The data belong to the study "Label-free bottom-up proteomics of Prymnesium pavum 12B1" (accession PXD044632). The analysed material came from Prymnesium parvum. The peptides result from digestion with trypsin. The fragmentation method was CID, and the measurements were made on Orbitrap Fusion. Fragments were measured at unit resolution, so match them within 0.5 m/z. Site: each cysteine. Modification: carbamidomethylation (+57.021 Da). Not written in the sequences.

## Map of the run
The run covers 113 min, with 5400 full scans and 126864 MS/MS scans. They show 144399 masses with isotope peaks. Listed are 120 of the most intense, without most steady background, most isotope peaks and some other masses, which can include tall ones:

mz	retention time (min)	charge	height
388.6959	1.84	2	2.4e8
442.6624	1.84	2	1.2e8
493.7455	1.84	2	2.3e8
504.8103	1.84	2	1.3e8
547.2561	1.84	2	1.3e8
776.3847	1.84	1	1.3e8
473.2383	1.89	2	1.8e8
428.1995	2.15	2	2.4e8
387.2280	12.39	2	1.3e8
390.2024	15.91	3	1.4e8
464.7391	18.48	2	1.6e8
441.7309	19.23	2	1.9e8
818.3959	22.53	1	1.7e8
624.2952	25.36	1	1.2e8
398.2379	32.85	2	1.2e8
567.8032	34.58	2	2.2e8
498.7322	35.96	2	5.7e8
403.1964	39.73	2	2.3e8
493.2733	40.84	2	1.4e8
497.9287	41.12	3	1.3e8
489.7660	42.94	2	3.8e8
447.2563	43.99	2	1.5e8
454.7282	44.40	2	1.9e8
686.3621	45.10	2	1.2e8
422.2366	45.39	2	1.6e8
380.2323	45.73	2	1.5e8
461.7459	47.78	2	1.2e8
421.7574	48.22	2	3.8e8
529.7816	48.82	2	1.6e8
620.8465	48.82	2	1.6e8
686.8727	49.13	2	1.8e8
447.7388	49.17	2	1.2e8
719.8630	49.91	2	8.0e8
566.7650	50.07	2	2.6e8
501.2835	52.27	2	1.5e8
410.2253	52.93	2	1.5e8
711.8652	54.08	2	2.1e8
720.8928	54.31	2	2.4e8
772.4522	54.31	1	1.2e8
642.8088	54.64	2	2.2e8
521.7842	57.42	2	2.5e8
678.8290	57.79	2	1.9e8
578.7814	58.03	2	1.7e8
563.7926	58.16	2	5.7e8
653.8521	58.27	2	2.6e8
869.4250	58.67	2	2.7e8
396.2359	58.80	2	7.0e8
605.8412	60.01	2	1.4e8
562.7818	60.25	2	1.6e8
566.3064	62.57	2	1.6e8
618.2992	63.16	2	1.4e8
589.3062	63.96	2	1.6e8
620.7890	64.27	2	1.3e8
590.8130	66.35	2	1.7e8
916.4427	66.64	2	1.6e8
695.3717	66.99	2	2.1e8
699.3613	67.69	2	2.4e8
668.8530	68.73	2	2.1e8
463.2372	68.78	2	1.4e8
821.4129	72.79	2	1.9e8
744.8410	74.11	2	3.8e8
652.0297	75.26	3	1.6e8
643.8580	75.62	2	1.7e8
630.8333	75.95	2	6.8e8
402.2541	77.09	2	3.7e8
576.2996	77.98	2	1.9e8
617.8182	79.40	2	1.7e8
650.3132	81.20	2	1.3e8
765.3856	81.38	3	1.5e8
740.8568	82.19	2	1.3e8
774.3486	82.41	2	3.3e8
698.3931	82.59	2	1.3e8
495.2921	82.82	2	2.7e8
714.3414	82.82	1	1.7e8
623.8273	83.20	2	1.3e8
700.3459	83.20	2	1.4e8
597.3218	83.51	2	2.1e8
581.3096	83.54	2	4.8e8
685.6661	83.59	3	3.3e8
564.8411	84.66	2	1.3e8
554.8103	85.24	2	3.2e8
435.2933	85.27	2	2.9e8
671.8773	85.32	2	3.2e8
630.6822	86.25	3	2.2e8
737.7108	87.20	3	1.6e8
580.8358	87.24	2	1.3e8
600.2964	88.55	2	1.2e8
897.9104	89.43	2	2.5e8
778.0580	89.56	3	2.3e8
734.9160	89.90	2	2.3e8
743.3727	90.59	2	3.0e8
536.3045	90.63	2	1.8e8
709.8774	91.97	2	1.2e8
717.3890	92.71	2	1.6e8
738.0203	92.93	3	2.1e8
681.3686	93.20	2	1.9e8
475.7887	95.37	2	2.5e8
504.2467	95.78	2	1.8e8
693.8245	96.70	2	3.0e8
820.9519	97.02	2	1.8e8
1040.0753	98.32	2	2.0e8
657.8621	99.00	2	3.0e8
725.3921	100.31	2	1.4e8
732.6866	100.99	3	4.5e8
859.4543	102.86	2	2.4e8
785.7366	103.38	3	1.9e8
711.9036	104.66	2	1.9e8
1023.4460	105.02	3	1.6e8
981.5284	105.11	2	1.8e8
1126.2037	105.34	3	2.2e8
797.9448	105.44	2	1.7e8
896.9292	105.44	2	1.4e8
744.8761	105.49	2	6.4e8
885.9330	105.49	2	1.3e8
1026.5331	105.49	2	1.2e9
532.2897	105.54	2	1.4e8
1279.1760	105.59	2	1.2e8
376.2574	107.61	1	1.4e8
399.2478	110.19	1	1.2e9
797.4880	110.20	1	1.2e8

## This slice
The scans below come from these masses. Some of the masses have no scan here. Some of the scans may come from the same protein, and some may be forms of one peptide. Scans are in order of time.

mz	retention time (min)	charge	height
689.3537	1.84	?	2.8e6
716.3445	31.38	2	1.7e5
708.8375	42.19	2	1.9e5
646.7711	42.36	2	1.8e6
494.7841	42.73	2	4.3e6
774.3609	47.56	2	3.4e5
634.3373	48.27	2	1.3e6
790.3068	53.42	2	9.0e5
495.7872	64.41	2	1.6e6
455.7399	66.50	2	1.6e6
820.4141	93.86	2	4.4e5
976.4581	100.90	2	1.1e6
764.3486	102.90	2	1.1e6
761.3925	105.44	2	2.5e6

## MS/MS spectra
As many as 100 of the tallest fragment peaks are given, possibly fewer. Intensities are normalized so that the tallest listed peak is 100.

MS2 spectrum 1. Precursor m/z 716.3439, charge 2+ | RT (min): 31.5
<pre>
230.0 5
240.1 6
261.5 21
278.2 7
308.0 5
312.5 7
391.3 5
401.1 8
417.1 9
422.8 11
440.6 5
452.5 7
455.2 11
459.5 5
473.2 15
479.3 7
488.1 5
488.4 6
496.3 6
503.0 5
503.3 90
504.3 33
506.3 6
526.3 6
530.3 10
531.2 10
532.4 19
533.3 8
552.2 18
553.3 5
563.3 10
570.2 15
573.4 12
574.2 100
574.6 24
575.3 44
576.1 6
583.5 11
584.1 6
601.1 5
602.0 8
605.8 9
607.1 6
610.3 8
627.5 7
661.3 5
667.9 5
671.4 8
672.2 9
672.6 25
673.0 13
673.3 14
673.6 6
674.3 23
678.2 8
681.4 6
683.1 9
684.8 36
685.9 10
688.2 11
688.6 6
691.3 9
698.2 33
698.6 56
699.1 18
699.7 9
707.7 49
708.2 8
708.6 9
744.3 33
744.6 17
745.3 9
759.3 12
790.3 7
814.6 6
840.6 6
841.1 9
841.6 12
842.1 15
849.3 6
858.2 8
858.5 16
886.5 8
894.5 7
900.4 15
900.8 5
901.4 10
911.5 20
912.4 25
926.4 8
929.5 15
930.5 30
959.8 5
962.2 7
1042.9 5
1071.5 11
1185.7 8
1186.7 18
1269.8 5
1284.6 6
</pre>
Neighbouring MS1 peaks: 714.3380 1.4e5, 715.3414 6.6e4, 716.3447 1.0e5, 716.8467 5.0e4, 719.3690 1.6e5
Leading candidate: M[Oxidation]VNGNGVAVAPDGSK
Posterior probability: 99%
Other contenders: nothing close
From: Kinesin motor domain-containing protein (AB1Y20_009661, A0AB34K2N5)
Peak identities:
m/z 574.2: y_6
m/z 503.3: y_5
m/z 707.7: parent-H2O^2
m/z 504.3: y_5 iso1
m/z 744.3: y_8
m/z 912.4: b_10-NH3
m/z 911.5: b_10-H2O
m/z 532.4: b_5
m/z 858.5: b_9
m/z 929.5: b_10
m/z 900.4: y_10
m/z 673.3: y_7
m/z 759.3: b_8
m/z 1071.5: y_12
m/z 401.1: b_4-NH3
m/z 671.4: b_7-NH3
m/z 1185.7: y_13
m/z 533.3: b_5 iso1
m/z 688.6: b_7
m/z 1284.6: y_14
m/z 840.6: b_9-H2O

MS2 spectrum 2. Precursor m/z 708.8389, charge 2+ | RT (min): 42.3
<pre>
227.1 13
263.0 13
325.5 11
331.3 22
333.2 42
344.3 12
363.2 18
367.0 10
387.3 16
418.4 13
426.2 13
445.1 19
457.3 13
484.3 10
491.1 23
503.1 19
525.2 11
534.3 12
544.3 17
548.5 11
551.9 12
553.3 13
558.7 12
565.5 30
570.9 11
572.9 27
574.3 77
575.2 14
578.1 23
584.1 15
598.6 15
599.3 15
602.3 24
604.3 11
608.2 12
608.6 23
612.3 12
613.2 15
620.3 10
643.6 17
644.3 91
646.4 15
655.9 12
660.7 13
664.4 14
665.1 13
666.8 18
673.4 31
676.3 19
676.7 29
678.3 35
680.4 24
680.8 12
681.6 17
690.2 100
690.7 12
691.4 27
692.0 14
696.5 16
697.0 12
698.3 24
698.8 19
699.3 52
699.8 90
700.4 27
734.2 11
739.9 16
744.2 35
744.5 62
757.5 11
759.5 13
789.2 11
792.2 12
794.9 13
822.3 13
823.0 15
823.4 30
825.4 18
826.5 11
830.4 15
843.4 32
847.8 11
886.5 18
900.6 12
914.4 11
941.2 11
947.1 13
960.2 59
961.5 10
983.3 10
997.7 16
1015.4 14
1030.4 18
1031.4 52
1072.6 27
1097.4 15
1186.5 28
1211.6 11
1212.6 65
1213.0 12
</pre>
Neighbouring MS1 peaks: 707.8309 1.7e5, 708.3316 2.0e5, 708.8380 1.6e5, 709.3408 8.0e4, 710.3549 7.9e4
Relative to scan 1, the neutral mass is about 15.01 Da lighter. Recurring here: scan 1's y_5, y_7, y_8 and y_10. Moved by the same mass: that scan's b_10 to 914.4.
Leading candidate: MVNGN[Deamidated]GVAVAPDGSK
Posterior probability: 90%
Other contenders: nothing close
From: Kinesin motor domain-containing protein (AB1Y20_009661, A0AB34K2N5)
Peak identities:
m/z 699.8: parent-H2O^2
m/z 574.3: b_6 or y_6
m/z 744.5: y_8
m/z 843.4: y_9
m/z 673.4: y_7
m/z 1186.5: y_13
m/z 1072.6: y_12
m/z 503.1: y_5
m/z 825.4: b_9-H2O or y_9-H2O
m/z 643.6: y_14^2
m/z 1015.4: y_11
m/z 900.6: y_10
m/z 914.4: b_10

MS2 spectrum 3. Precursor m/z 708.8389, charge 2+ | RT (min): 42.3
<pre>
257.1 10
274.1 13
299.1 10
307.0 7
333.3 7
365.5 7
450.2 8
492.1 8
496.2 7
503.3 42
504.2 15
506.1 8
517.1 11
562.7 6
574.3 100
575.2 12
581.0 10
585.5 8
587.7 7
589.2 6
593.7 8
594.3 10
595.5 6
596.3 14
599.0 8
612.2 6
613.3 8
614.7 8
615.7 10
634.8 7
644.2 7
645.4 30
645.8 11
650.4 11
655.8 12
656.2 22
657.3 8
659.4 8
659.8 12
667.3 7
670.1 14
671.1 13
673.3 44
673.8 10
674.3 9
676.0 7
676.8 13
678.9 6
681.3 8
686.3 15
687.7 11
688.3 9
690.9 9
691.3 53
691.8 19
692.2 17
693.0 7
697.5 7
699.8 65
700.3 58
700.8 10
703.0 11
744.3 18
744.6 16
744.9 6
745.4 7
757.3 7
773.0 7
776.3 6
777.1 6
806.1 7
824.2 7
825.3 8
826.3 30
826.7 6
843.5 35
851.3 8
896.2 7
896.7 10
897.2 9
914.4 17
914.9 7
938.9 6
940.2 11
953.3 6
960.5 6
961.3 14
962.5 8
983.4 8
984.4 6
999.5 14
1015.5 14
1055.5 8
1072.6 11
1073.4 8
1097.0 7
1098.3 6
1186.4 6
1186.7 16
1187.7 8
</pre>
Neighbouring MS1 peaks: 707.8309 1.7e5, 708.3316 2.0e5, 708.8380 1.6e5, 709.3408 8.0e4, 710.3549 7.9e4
The same precursor as scan 2 and at about the same time. Shared peaks include that scan's b_10, y_5, y_9, y_11, y_12 and y_13.
Leading candidate: MVNGN[Deamidated]GVAVAPDGSK
Posterior probability: 75%
Other contenders: nothing close
From: Kinesin motor domain-containing protein (AB1Y20_009661, A0AB34K2N5), if the peptide is right
Peak identities:
m/z 574.3: y_6 or b_6
m/z 699.8: parent-H2O^2
m/z 673.3: y_7 or b_7
m/z 503.3: y_5
m/z 843.5: y_9
m/z 826.3: b_9-NH3 or y_9-NH3
m/z 656.2: b_7-NH3 or y_7-NH3
m/z 744.3: b_8 or y_8
m/z 914.4: b_10
m/z 1186.7: y_13
m/z 504.2: y_5 iso1
m/z 1015.5: y_11
m/z 274.1: y_3-NH3
m/z 517.1: b_5
m/z 1072.6: y_12
m/z 825.3: b_9-H2O or y_9-H2O
m/z 1187.7: y_13 iso1
m/z 1073.4: y_12 iso1
m/z 1055.5: y_12-NH3

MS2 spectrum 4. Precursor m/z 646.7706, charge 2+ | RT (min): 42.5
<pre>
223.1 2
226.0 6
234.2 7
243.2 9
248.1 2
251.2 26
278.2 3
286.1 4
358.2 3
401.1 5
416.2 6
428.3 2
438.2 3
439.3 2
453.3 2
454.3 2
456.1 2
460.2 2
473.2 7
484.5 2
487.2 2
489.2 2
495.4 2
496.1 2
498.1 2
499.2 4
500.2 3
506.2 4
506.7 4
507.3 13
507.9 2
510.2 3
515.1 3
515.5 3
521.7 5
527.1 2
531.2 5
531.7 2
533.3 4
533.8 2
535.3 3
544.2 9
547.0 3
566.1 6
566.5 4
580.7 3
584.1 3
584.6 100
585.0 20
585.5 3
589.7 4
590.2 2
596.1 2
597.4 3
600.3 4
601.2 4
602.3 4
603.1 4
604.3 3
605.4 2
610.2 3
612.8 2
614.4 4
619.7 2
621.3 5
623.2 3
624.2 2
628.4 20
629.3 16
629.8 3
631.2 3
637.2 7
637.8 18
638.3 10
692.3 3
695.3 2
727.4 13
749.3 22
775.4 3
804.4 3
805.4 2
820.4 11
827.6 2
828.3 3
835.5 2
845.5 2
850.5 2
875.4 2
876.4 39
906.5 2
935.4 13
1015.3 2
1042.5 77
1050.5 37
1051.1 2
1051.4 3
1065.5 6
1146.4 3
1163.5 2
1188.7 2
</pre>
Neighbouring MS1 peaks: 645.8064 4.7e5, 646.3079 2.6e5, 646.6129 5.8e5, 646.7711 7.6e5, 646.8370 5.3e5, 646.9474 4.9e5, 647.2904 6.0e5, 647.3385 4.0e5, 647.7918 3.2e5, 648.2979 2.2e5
Leading candidate: NQDDAGADDIMK
Posterior probability: 99%
Other contenders: nothing close
From: Kinesin motor domain-containing protein (AB1Y20_009661, A0AB34K2N5)
Peak identities:
m/z 1050.5: y_10
m/z 749.3: y_7
m/z 637.8: parent-H2O^2
m/z 935.4: y_9
m/z 820.4: y_8
m/z 544.2: b_5
m/z 243.2: b_2
m/z 473.2: b_4
m/z 226.0: b_2-NH3
m/z 621.3: y_5
m/z 506.2: y_4
m/z 692.3: y_6
m/z 278.2: y_2
m/z 1146.4: b_11
m/z 358.2: b_3
m/z 456.1: b_4-NH3

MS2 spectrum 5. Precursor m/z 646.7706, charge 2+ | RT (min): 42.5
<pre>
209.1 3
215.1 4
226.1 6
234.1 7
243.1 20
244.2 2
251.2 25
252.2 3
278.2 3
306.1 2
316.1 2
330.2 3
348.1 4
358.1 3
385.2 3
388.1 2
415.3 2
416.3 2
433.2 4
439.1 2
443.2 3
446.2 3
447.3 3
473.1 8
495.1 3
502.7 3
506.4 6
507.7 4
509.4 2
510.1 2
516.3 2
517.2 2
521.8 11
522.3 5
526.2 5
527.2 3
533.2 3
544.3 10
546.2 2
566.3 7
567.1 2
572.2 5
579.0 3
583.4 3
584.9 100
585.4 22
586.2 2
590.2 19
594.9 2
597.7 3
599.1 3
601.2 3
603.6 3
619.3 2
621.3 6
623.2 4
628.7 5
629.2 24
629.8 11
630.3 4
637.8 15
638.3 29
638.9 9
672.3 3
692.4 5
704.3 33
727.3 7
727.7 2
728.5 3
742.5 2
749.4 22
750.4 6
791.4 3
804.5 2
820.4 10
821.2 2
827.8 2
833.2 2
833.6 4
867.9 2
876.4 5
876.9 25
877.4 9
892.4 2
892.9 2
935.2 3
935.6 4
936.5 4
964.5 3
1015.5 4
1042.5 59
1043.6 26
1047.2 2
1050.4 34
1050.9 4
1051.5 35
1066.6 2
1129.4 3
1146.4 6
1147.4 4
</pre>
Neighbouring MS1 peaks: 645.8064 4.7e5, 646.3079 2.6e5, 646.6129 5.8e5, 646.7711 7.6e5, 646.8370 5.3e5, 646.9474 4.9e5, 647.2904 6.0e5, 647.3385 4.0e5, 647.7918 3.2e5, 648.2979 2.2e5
Same precursor as scan 4 and at about the same time. The peaks in common include scan 4's b_11, y_2, y_4, y_5, y_6, y_7, y_8 and y_10.
Leading candidate: NQDDAGADDIMK
Posterior probability: 99%
Other contenders: nothing close
From: Kinesin motor domain-containing protein (AB1Y20_009661, A0AB34K2N5)
Peak identities:
m/z 1050.4: y_10
m/z 749.4: y_7
m/z 243.1: b_2
m/z 590.2: y_11^2
m/z 637.8: parent-H2O^2
m/z 820.4: y_8
m/z 544.3: b_5
m/z 473.1: b_4
m/z 750.4: y_7 iso1
m/z 226.1: b_2-NH3
m/z 621.3: y_5
m/z 506.4: y_4
m/z 1146.4: b_11
m/z 526.2: b_5-H2O
m/z 692.4: y_6
m/z 1147.4: b_11 iso1
m/z 1015.5: b_10
m/z 215.1: a_2
m/z 278.2: y_2
m/z 330.2: a_3
m/z 601.2: b_6
m/z 1129.4: b_11-NH3
m/z 358.1: b_3
m/z 672.3: b_7
m/z 821.2: y_8 iso1

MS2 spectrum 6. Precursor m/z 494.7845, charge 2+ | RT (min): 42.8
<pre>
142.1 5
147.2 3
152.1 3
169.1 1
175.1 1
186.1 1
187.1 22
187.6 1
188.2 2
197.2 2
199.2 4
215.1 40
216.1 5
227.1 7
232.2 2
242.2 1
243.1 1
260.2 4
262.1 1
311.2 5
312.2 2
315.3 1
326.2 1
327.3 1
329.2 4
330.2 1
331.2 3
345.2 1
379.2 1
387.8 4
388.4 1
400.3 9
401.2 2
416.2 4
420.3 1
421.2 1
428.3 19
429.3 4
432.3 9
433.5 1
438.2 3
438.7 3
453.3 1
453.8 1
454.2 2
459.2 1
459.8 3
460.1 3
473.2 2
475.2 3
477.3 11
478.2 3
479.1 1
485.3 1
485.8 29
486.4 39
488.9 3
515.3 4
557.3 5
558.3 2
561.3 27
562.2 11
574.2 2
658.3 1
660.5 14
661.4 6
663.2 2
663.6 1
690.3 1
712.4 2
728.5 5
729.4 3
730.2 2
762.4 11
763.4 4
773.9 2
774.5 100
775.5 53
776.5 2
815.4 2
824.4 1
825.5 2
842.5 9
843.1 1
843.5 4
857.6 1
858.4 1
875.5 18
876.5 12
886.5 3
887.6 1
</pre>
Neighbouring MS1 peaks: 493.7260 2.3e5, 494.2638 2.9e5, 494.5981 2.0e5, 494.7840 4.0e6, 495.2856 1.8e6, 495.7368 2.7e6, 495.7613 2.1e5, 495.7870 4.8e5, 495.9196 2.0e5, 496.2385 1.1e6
Leading candidate: ITNVETAIK
Posterior probability: 99%
Other contenders: nothing close
From: Uncharacterized protein (AB1Y20_014378, A0AB34IGV5)
Peak identities:
m/z 774.5: y_7
m/z 775.5: y_7 iso1
m/z 215.1: b_2
m/z 485.8: parent-H2O^2
m/z 561.3: y_5
m/z 187.1: a_2
m/z 428.3: b_4
m/z 875.5: y_8
m/z 660.5: y_6
m/z 876.5: y_8 iso1
m/z 562.2: y_5 iso1
m/z 432.3: y_4
m/z 842.5: b_8
m/z 400.3: a_4
m/z 661.4: y_6 iso1
m/z 311.2: b_3-H2O
m/z 557.3: b_5
m/z 429.3: b_4 iso1
m/z 329.2: b_3
m/z 387.8: y_7^2
m/z 260.2: y_2
m/z 147.2: y_1
m/z 331.2: y_3
m/z 438.2: y_8^2
m/z 729.4: b_7
m/z 197.2: b_2-H2O
m/z 558.3: b_5 iso1
m/z 433.5: y_4 iso1

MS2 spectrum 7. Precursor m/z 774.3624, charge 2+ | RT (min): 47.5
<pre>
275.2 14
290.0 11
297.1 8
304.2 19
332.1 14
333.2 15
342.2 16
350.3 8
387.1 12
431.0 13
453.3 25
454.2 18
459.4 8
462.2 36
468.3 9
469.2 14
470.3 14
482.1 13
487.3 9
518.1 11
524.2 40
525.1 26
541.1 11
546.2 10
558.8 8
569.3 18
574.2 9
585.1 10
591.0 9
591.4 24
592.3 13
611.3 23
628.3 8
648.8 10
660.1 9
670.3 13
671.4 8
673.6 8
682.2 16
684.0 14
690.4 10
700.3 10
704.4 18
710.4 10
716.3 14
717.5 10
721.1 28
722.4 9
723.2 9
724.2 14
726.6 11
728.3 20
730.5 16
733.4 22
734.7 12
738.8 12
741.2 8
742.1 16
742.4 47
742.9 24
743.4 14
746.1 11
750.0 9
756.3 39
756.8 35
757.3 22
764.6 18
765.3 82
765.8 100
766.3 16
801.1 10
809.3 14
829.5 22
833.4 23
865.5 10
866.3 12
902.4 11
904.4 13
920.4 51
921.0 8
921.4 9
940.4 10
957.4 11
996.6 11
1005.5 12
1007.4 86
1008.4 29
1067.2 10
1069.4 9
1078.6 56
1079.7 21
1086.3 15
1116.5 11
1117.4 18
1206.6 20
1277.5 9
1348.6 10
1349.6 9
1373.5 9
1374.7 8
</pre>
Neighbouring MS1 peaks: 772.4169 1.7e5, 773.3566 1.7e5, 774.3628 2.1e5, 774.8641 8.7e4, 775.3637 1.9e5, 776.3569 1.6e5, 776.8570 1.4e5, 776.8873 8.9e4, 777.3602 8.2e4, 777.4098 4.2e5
Leading candidate: QAAAQASSELESAER
Posterior probability: 99%
Other contenders: nothing close
From: Uncharacterized protein (AB1Y20_003139, A0AB34JCJ8)
Peak identities:
m/z 765.8: parent-H2O^2
m/z 1007.4: y_9
m/z 1078.6: y_10
m/z 920.4: y_8
m/z 524.2: b_6-NH3
m/z 462.2: y_4
m/z 1008.4: y_9 iso1
m/z 453.3: b_5-NH3
m/z 591.4: y_5
m/z 611.3: b_7-NH3
m/z 833.4: y_7
m/z 1079.7: y_10 iso1
m/z 1206.6: y_11
m/z 304.2: y_2
m/z 704.4: y_6
m/z 342.2: b_4
m/z 541.1: b_6
m/z 902.4: y_8-H2O
m/z 710.4: y_14^2
m/z 1348.6: y_13
m/z 1277.5: y_12
m/z 1349.6: y_13 iso1
m/z 628.3: b_7

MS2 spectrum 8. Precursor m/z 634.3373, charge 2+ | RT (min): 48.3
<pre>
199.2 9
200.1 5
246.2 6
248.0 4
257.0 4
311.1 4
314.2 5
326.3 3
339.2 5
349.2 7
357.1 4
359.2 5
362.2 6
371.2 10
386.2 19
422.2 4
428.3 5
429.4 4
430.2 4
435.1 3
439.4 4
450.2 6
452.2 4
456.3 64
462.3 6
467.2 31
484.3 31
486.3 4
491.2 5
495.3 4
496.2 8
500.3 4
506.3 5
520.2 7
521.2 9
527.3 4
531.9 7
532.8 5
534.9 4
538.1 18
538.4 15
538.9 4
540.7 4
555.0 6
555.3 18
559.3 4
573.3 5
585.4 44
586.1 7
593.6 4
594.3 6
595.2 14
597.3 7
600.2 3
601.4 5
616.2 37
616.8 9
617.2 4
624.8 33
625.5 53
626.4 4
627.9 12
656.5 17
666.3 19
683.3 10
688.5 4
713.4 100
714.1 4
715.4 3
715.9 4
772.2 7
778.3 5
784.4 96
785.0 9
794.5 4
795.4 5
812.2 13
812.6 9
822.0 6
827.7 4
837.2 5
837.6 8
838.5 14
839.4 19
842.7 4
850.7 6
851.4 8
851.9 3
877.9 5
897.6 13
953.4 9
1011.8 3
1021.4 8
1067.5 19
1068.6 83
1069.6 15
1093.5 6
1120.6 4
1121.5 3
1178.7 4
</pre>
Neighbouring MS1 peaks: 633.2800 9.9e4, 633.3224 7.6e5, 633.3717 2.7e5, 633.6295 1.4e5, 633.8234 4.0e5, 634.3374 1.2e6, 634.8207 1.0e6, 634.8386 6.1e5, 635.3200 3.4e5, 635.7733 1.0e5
Leading candidate: AQGNLAGAEPLAR
Posterior probability: 99%
Other contenders: nothing close
From: Kinesin light chain (AB1Y20_016335, A0AB34IDV8)
Peak identities:
m/z 713.4: y_7
m/z 784.4: y_8
m/z 1068.6: y_11
m/z 456.3: y_4
m/z 625.5: parent-H2O^2
m/z 585.4: y_5
m/z 467.2: b_5-NH3
m/z 484.3: b_5
m/z 666.3: b_8-NH3
m/z 555.3: b_6
m/z 656.5: y_6
m/z 1069.6: y_11 iso1
m/z 595.2: b_7-NH3
m/z 897.6: y_9
m/z 683.3: b_8
m/z 371.2: b_4
m/z 812.6: b_9
m/z 594.3: b_7-H2O
m/z 246.2: y_2
m/z 359.2: y_3
m/z 795.4: b_9-NH3
m/z 1178.7: y_12-H2O
m/z 794.5: b_9-H2O
m/z 527.3: a_6
m/z 439.4: y_4-NH3

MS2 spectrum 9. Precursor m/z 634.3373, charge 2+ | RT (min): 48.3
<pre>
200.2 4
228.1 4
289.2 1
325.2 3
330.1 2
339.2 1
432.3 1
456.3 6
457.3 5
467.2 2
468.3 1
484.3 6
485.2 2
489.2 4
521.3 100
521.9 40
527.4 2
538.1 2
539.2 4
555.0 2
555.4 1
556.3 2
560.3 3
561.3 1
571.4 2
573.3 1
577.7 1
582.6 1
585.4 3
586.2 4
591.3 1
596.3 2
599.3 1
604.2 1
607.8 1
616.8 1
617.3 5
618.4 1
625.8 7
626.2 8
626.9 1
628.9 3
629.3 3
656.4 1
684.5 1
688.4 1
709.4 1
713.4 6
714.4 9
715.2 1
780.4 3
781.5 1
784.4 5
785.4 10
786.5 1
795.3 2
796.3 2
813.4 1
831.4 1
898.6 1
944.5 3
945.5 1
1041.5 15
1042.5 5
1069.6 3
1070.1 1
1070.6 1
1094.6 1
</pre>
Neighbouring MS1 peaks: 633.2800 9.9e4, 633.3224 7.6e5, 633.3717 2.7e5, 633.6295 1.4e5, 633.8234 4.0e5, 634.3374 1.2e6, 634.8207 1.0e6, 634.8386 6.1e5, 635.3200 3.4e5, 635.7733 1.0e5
Same precursor as scan 8 and at about the same time. The peaks in common include scan 8's b_5, y_5 and y_7.
Leading candidate: AQGNLAGAEPLAR
Posterior probability: 90%
Other contenders: nothing close
From: Kinesin light chain (AB1Y20_016335, A0AB34IDV8)
Peak identities:
m/z 626.2: parent-NH3^2
m/z 484.3: b_5
m/z 713.4: y_7
m/z 200.2: b_2
m/z 228.1: y_2-H2O
m/z 585.4: y_5
m/z 485.2: b_5 iso1

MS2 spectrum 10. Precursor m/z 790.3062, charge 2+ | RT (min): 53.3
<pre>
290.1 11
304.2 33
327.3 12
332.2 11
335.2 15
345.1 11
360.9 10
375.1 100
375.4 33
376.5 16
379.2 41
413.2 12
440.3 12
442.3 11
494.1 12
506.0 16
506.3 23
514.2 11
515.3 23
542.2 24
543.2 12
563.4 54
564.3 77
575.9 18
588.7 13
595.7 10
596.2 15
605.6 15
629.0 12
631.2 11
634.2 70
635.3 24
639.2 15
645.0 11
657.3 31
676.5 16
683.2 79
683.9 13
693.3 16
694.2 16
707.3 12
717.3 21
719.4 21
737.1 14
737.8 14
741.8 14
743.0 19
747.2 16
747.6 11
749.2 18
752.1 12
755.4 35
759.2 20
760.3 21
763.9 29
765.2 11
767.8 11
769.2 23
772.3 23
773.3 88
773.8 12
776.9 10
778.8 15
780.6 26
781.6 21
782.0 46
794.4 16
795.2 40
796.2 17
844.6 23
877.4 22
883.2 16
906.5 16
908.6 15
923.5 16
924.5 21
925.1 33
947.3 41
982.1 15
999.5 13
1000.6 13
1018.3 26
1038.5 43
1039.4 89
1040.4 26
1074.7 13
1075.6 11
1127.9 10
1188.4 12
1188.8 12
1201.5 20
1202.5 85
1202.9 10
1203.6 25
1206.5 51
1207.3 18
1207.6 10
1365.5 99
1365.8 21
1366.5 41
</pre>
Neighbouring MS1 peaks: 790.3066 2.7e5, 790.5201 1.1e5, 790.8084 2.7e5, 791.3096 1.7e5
Leading candidate: SQYYDECAGMAER
Posterior probability: 99%
Other contenders: nothing close
From: Aspartate aminotransferase (AB1Y20_009529, A0AB34K0Z0)
Peak identities:
m/z 375.1: y_3
m/z 683.2: y_11^2
m/z 634.2: y_6
m/z 563.4: y_5
m/z 1038.5: y_9
m/z 379.2: b_3
m/z 304.2: y_2
m/z 657.3: b_5
m/z 542.2: b_4
m/z 635.3: y_6 iso1
m/z 769.2: b_6-NH3
m/z 506.3: y_4
m/z 1201.5: y_10
m/z 923.5: y_8
m/z 794.4: y_7
m/z 639.2: b_5-H2O
m/z 1188.4: b_10-NH3
m/z 543.2: b_4 iso1
m/z 514.2: a_4

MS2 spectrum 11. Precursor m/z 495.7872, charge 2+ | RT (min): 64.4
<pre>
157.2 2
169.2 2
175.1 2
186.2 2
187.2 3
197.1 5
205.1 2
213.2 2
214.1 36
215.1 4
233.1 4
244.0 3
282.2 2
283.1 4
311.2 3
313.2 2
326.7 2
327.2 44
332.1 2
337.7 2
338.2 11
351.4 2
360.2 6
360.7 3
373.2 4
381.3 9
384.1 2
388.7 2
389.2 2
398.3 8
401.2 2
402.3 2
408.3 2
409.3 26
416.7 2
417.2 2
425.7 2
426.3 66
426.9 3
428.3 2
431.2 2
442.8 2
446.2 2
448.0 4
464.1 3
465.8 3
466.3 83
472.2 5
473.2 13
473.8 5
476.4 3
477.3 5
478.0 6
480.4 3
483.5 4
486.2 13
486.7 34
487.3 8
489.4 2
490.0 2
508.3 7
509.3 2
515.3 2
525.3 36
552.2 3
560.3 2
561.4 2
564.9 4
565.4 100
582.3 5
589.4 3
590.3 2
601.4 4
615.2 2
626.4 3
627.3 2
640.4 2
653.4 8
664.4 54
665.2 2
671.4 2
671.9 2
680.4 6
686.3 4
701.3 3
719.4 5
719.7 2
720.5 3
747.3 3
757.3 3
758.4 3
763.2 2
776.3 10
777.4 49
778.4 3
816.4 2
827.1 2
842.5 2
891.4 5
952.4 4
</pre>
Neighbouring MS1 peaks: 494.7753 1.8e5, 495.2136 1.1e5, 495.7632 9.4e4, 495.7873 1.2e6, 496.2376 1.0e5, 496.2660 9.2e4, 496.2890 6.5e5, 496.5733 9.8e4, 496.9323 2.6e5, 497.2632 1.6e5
Leading candidate: VNLVVGAYR
Posterior probability: 99%
Other contenders: nothing close
From: Aspartate aminotransferase (AB1Y20_009529, A0AB34K0Z0)
Peak identities:
m/z 565.4: y_5
m/z 466.3: y_4
m/z 426.3: b_4
m/z 664.4: y_6
m/z 777.4: y_7
m/z 327.2: b_3
m/z 525.3: b_5
m/z 214.1: b_2
m/z 486.7: parent-H2O^2
m/z 409.3: y_3
m/z 338.2: y_2
m/z 398.3: a_4
m/z 653.4: b_7
m/z 508.3: b_5-NH3
m/z 582.3: b_6
m/z 197.1: b_2-NH3
m/z 891.4: y_8
m/z 778.4: y_7 iso1
m/z 186.2: a_2
m/z 408.3: b_4-H2O
m/z 816.4: b_8
m/z 175.1: y_1
m/z 509.3: b_5-NH3 iso1
m/z 665.2: y_6 iso1

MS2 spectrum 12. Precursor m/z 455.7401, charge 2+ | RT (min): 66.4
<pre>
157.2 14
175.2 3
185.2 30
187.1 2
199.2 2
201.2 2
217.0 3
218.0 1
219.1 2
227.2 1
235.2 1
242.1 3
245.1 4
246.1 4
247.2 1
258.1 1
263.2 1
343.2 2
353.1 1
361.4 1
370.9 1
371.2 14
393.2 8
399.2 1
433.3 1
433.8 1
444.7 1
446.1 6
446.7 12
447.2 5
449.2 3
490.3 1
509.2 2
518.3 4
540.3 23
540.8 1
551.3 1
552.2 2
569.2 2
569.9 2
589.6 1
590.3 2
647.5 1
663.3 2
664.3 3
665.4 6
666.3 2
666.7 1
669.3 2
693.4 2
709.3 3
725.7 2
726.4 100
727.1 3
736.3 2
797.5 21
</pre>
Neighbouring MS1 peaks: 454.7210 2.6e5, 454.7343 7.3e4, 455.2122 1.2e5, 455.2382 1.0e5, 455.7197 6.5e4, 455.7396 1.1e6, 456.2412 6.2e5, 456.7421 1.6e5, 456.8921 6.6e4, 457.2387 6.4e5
Leading candidate: IAGEFFAR
Posterior probability: 99%
Other contenders: nothing close
From: Aspartate aminotransferase (AB1Y20_009529, A0AB34K0Z0)
Peak identities:
m/z 726.4: y_6
m/z 185.2: b_2
m/z 540.3: y_4
m/z 797.5: y_7
m/z 371.2: b_4
m/z 157.2: a_2 or y_1-H2O
m/z 446.7: parent-H2O^2
m/z 393.2: y_3
m/z 665.4: b_6
m/z 518.3: b_5
m/z 246.1: y_2
m/z 242.1: b_3
m/z 175.2: y_1
m/z 709.3: y_6-NH3
m/z 669.3: y_5
m/z 736.3: b_7
m/z 666.3: b_6 iso1

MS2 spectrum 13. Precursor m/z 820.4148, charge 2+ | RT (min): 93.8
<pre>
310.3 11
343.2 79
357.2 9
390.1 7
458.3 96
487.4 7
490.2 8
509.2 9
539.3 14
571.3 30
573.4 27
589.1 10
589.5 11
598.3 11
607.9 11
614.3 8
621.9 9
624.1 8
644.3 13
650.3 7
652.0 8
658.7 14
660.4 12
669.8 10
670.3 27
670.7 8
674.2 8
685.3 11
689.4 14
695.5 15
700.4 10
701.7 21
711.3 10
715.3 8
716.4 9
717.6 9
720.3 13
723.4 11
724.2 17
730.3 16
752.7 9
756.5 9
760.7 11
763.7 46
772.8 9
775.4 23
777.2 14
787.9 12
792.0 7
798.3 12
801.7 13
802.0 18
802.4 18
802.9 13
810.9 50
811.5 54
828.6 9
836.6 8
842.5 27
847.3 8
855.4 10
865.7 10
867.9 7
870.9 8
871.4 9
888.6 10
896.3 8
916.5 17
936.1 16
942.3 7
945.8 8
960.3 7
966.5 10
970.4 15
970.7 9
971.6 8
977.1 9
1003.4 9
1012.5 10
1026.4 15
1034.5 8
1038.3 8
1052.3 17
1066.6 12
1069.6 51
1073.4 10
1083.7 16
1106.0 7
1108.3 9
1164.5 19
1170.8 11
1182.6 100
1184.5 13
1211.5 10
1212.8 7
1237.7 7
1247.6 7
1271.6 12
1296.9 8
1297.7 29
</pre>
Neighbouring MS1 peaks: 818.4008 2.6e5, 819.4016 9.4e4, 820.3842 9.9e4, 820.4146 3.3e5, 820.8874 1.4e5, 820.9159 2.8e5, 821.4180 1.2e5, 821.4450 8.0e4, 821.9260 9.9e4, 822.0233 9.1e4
Leading candidate: [Acetyl]-ASPATSLQGDVLDPAR
Posterior probability: 99%
Other contenders: nothing close
From: Uncharacterized protein (AB1Y20_022062, A0AB34JGT4)
Peak identities:
m/z 1182.6: b_12
m/z 458.3: y_4
m/z 343.2: y_3
m/z 811.5: parent-H2O^2
m/z 1069.6: b_11
m/z 763.7: y_15^2
m/z 571.3: y_5
m/z 1297.7: b_13
m/z 842.5: y_8
m/z 670.3: b_7 or y_6
m/z 1083.7: y_10
m/z 970.4: b_10 or y_9
m/z 539.3: b_6-H2O
m/z 1271.6: y_12
m/z 798.3: b_8
m/z 855.4: b_9

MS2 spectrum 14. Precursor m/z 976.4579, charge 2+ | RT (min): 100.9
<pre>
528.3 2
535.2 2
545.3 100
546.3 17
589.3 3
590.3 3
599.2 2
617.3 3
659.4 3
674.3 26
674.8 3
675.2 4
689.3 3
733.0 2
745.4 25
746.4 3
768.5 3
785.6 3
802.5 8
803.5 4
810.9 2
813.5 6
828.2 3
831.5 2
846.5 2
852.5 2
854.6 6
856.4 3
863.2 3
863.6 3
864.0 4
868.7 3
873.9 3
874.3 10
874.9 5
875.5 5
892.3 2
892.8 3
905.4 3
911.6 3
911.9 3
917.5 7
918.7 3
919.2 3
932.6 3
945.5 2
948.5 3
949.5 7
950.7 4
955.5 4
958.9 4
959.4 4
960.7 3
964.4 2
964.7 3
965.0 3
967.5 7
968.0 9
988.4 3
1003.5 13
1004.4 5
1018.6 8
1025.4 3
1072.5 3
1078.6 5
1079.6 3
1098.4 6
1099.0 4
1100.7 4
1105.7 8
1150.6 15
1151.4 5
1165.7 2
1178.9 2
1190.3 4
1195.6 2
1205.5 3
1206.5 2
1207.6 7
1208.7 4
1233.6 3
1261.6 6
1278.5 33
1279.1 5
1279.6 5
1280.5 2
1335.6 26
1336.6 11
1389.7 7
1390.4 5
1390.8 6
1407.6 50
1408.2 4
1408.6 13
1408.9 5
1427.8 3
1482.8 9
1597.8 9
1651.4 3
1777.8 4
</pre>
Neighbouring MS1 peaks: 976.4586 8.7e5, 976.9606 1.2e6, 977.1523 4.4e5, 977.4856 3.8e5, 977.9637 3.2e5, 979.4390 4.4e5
Leading candidate: LLQDFGQFEEAEPLCR
Posterior probability: 99%
Other contenders: nothing close
From: Kinesin light chain (AB1Y20_016335, A0AB34IDV8)
Peak identities:
m/z 545.3: y_4
m/z 1407.6: b_12
m/z 1278.5: y_10
m/z 674.3: y_5 or b_6
m/z 1335.6: y_11
m/z 745.4: y_6
m/z 546.3: y_4 iso1
m/z 1150.6: y_9
m/z 1003.5: y_8
m/z 1336.6: y_11 iso1
m/z 874.3: y_7
m/z 1597.8: y_13
m/z 1482.8: y_12
m/z 802.5: b_7
m/z 1207.6: b_10
m/z 1389.7: b_12-H2O
m/z 949.5: b_8
m/z 1151.4: y_9 iso1
m/z 1004.4: y_8 iso1
m/z 1078.6: b_9
m/z 1208.7: b_10 iso1
m/z 1777.8: b_15
m/z 803.5: b_7 iso1
m/z 746.4: y_6 iso1
m/z 617.3: b_5
m/z 1079.6: b_9 iso1
m/z 856.4: y_7-H2O
m/z 589.3: a_5
m/z 528.3: y_4-NH3

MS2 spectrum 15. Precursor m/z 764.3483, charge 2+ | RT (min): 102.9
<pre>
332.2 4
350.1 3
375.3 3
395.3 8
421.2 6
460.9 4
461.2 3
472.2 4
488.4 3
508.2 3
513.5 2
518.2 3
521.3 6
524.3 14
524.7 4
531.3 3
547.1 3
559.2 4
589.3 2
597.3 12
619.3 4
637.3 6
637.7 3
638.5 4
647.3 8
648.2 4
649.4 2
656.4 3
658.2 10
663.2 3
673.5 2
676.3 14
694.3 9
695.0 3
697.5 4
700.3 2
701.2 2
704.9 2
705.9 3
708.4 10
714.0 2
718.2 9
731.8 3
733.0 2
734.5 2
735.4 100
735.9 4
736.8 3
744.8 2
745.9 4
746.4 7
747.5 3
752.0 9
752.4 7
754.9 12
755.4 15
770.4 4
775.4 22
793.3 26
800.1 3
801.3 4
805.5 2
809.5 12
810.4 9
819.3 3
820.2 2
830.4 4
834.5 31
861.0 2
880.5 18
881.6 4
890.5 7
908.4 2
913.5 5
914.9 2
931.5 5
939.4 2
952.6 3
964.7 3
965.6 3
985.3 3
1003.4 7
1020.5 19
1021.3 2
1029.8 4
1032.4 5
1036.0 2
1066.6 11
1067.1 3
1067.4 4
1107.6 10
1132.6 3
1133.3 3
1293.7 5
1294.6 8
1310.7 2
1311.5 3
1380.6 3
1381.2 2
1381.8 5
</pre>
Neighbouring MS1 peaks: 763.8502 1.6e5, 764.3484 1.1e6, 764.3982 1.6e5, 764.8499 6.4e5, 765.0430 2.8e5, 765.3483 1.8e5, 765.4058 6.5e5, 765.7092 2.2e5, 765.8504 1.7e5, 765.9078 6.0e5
Leading candidate: SFDASWVPCMISK
Posterior probability: 99%
Other contenders: nothing close
From: Kinesin motor domain-containing protein (AB1Y20_009661, A0AB34K2N5)
Peak identities:
m/z 735.4: y_6
m/z 834.5: y_7
m/z 793.3: b_7
m/z 775.4: b_7-H2O
m/z 1020.5: y_8
m/z 755.4: parent-H2O^2
m/z 676.3: b_6-H2O
m/z 1107.6: y_9
m/z 694.3: b_6
m/z 1294.6: b_11
m/z 890.5: b_8
m/z 1003.4: y_8-NH3
m/z 421.2: b_4
m/z 1293.7: y_11
m/z 1032.4: b_9-H2O
m/z 1381.8: b_12
m/z 332.2: b_3-H2O
m/z 508.2: b_5
m/z 461.2: y_4-NH3
m/z 350.1: b_3
m/z 1021.3: y_8 iso1

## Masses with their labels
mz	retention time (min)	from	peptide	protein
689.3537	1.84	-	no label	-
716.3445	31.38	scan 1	M[Oxidation]VNGNGVAVAPDGSK	Kinesin motor domain-containing protein (A0AB34K2N5)
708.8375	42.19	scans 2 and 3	MVNGN[Deamidated]GVAVAPDGSK	Kinesin motor domain-containing protein (A0AB34K2N5)
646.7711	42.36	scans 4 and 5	NQDDAGADDIMK	Kinesin motor domain-containing protein (A0AB34K2N5)
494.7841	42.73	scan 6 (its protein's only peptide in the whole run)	ITNVETAIK	Uncharacterized protein (A0AB34IGV5) (rests on one peptide)
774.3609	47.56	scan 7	QAAAQASSELESAER	Uncharacterized protein (A0AB34JCJ8)
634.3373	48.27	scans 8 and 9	AQGNLAGAEPLAR	Kinesin light chain (A0AB34IDV8)
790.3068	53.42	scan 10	SQYYDECAGMAER	Aspartate aminotransferase (A0AB34K0Z0)
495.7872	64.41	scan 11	VNLVVGAYR	Aspartate aminotransferase (A0AB34K0Z0)
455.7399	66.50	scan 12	IAGEFFAR	Aspartate aminotransferase (A0AB34K0Z0)
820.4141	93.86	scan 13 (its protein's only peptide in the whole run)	[Acetyl]-ASPATSLQGDVLDPAR	Uncharacterized protein (A0AB34JGT4) (rests on one peptide)
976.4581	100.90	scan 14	LLQDFGQFEEAEPLCR	Kinesin light chain (A0AB34IDV8)
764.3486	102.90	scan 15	SFDASWVPCMISK	Kinesin motor domain-containing protein (A0AB34K2N5)
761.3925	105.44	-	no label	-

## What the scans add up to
- Scans 1, 2, 4, 5 and 15: 3 peptides of Kinesin motor domain-containing protein (AB1Y20_009661, A0AB34K2N5). These scans cover residues 1353-1365, 1478-1489 and 1611-1625 of its 1630 residues. Scan 3 may belong here too.
- Scans 8, 9 and 14: 2 peptides of Kinesin light chain (AB1Y20_016335, A0AB34IDV8). These scans cover residues 514-529 and 835-847 of its 949 residues.
- Scans 10, 11 and 12: 3 peptides of Aspartate aminotransferase (AB1Y20_009529, A0AB34K0Z0). These scans cover residues 68-76, 148-155 and 346-358 of its 444 residues.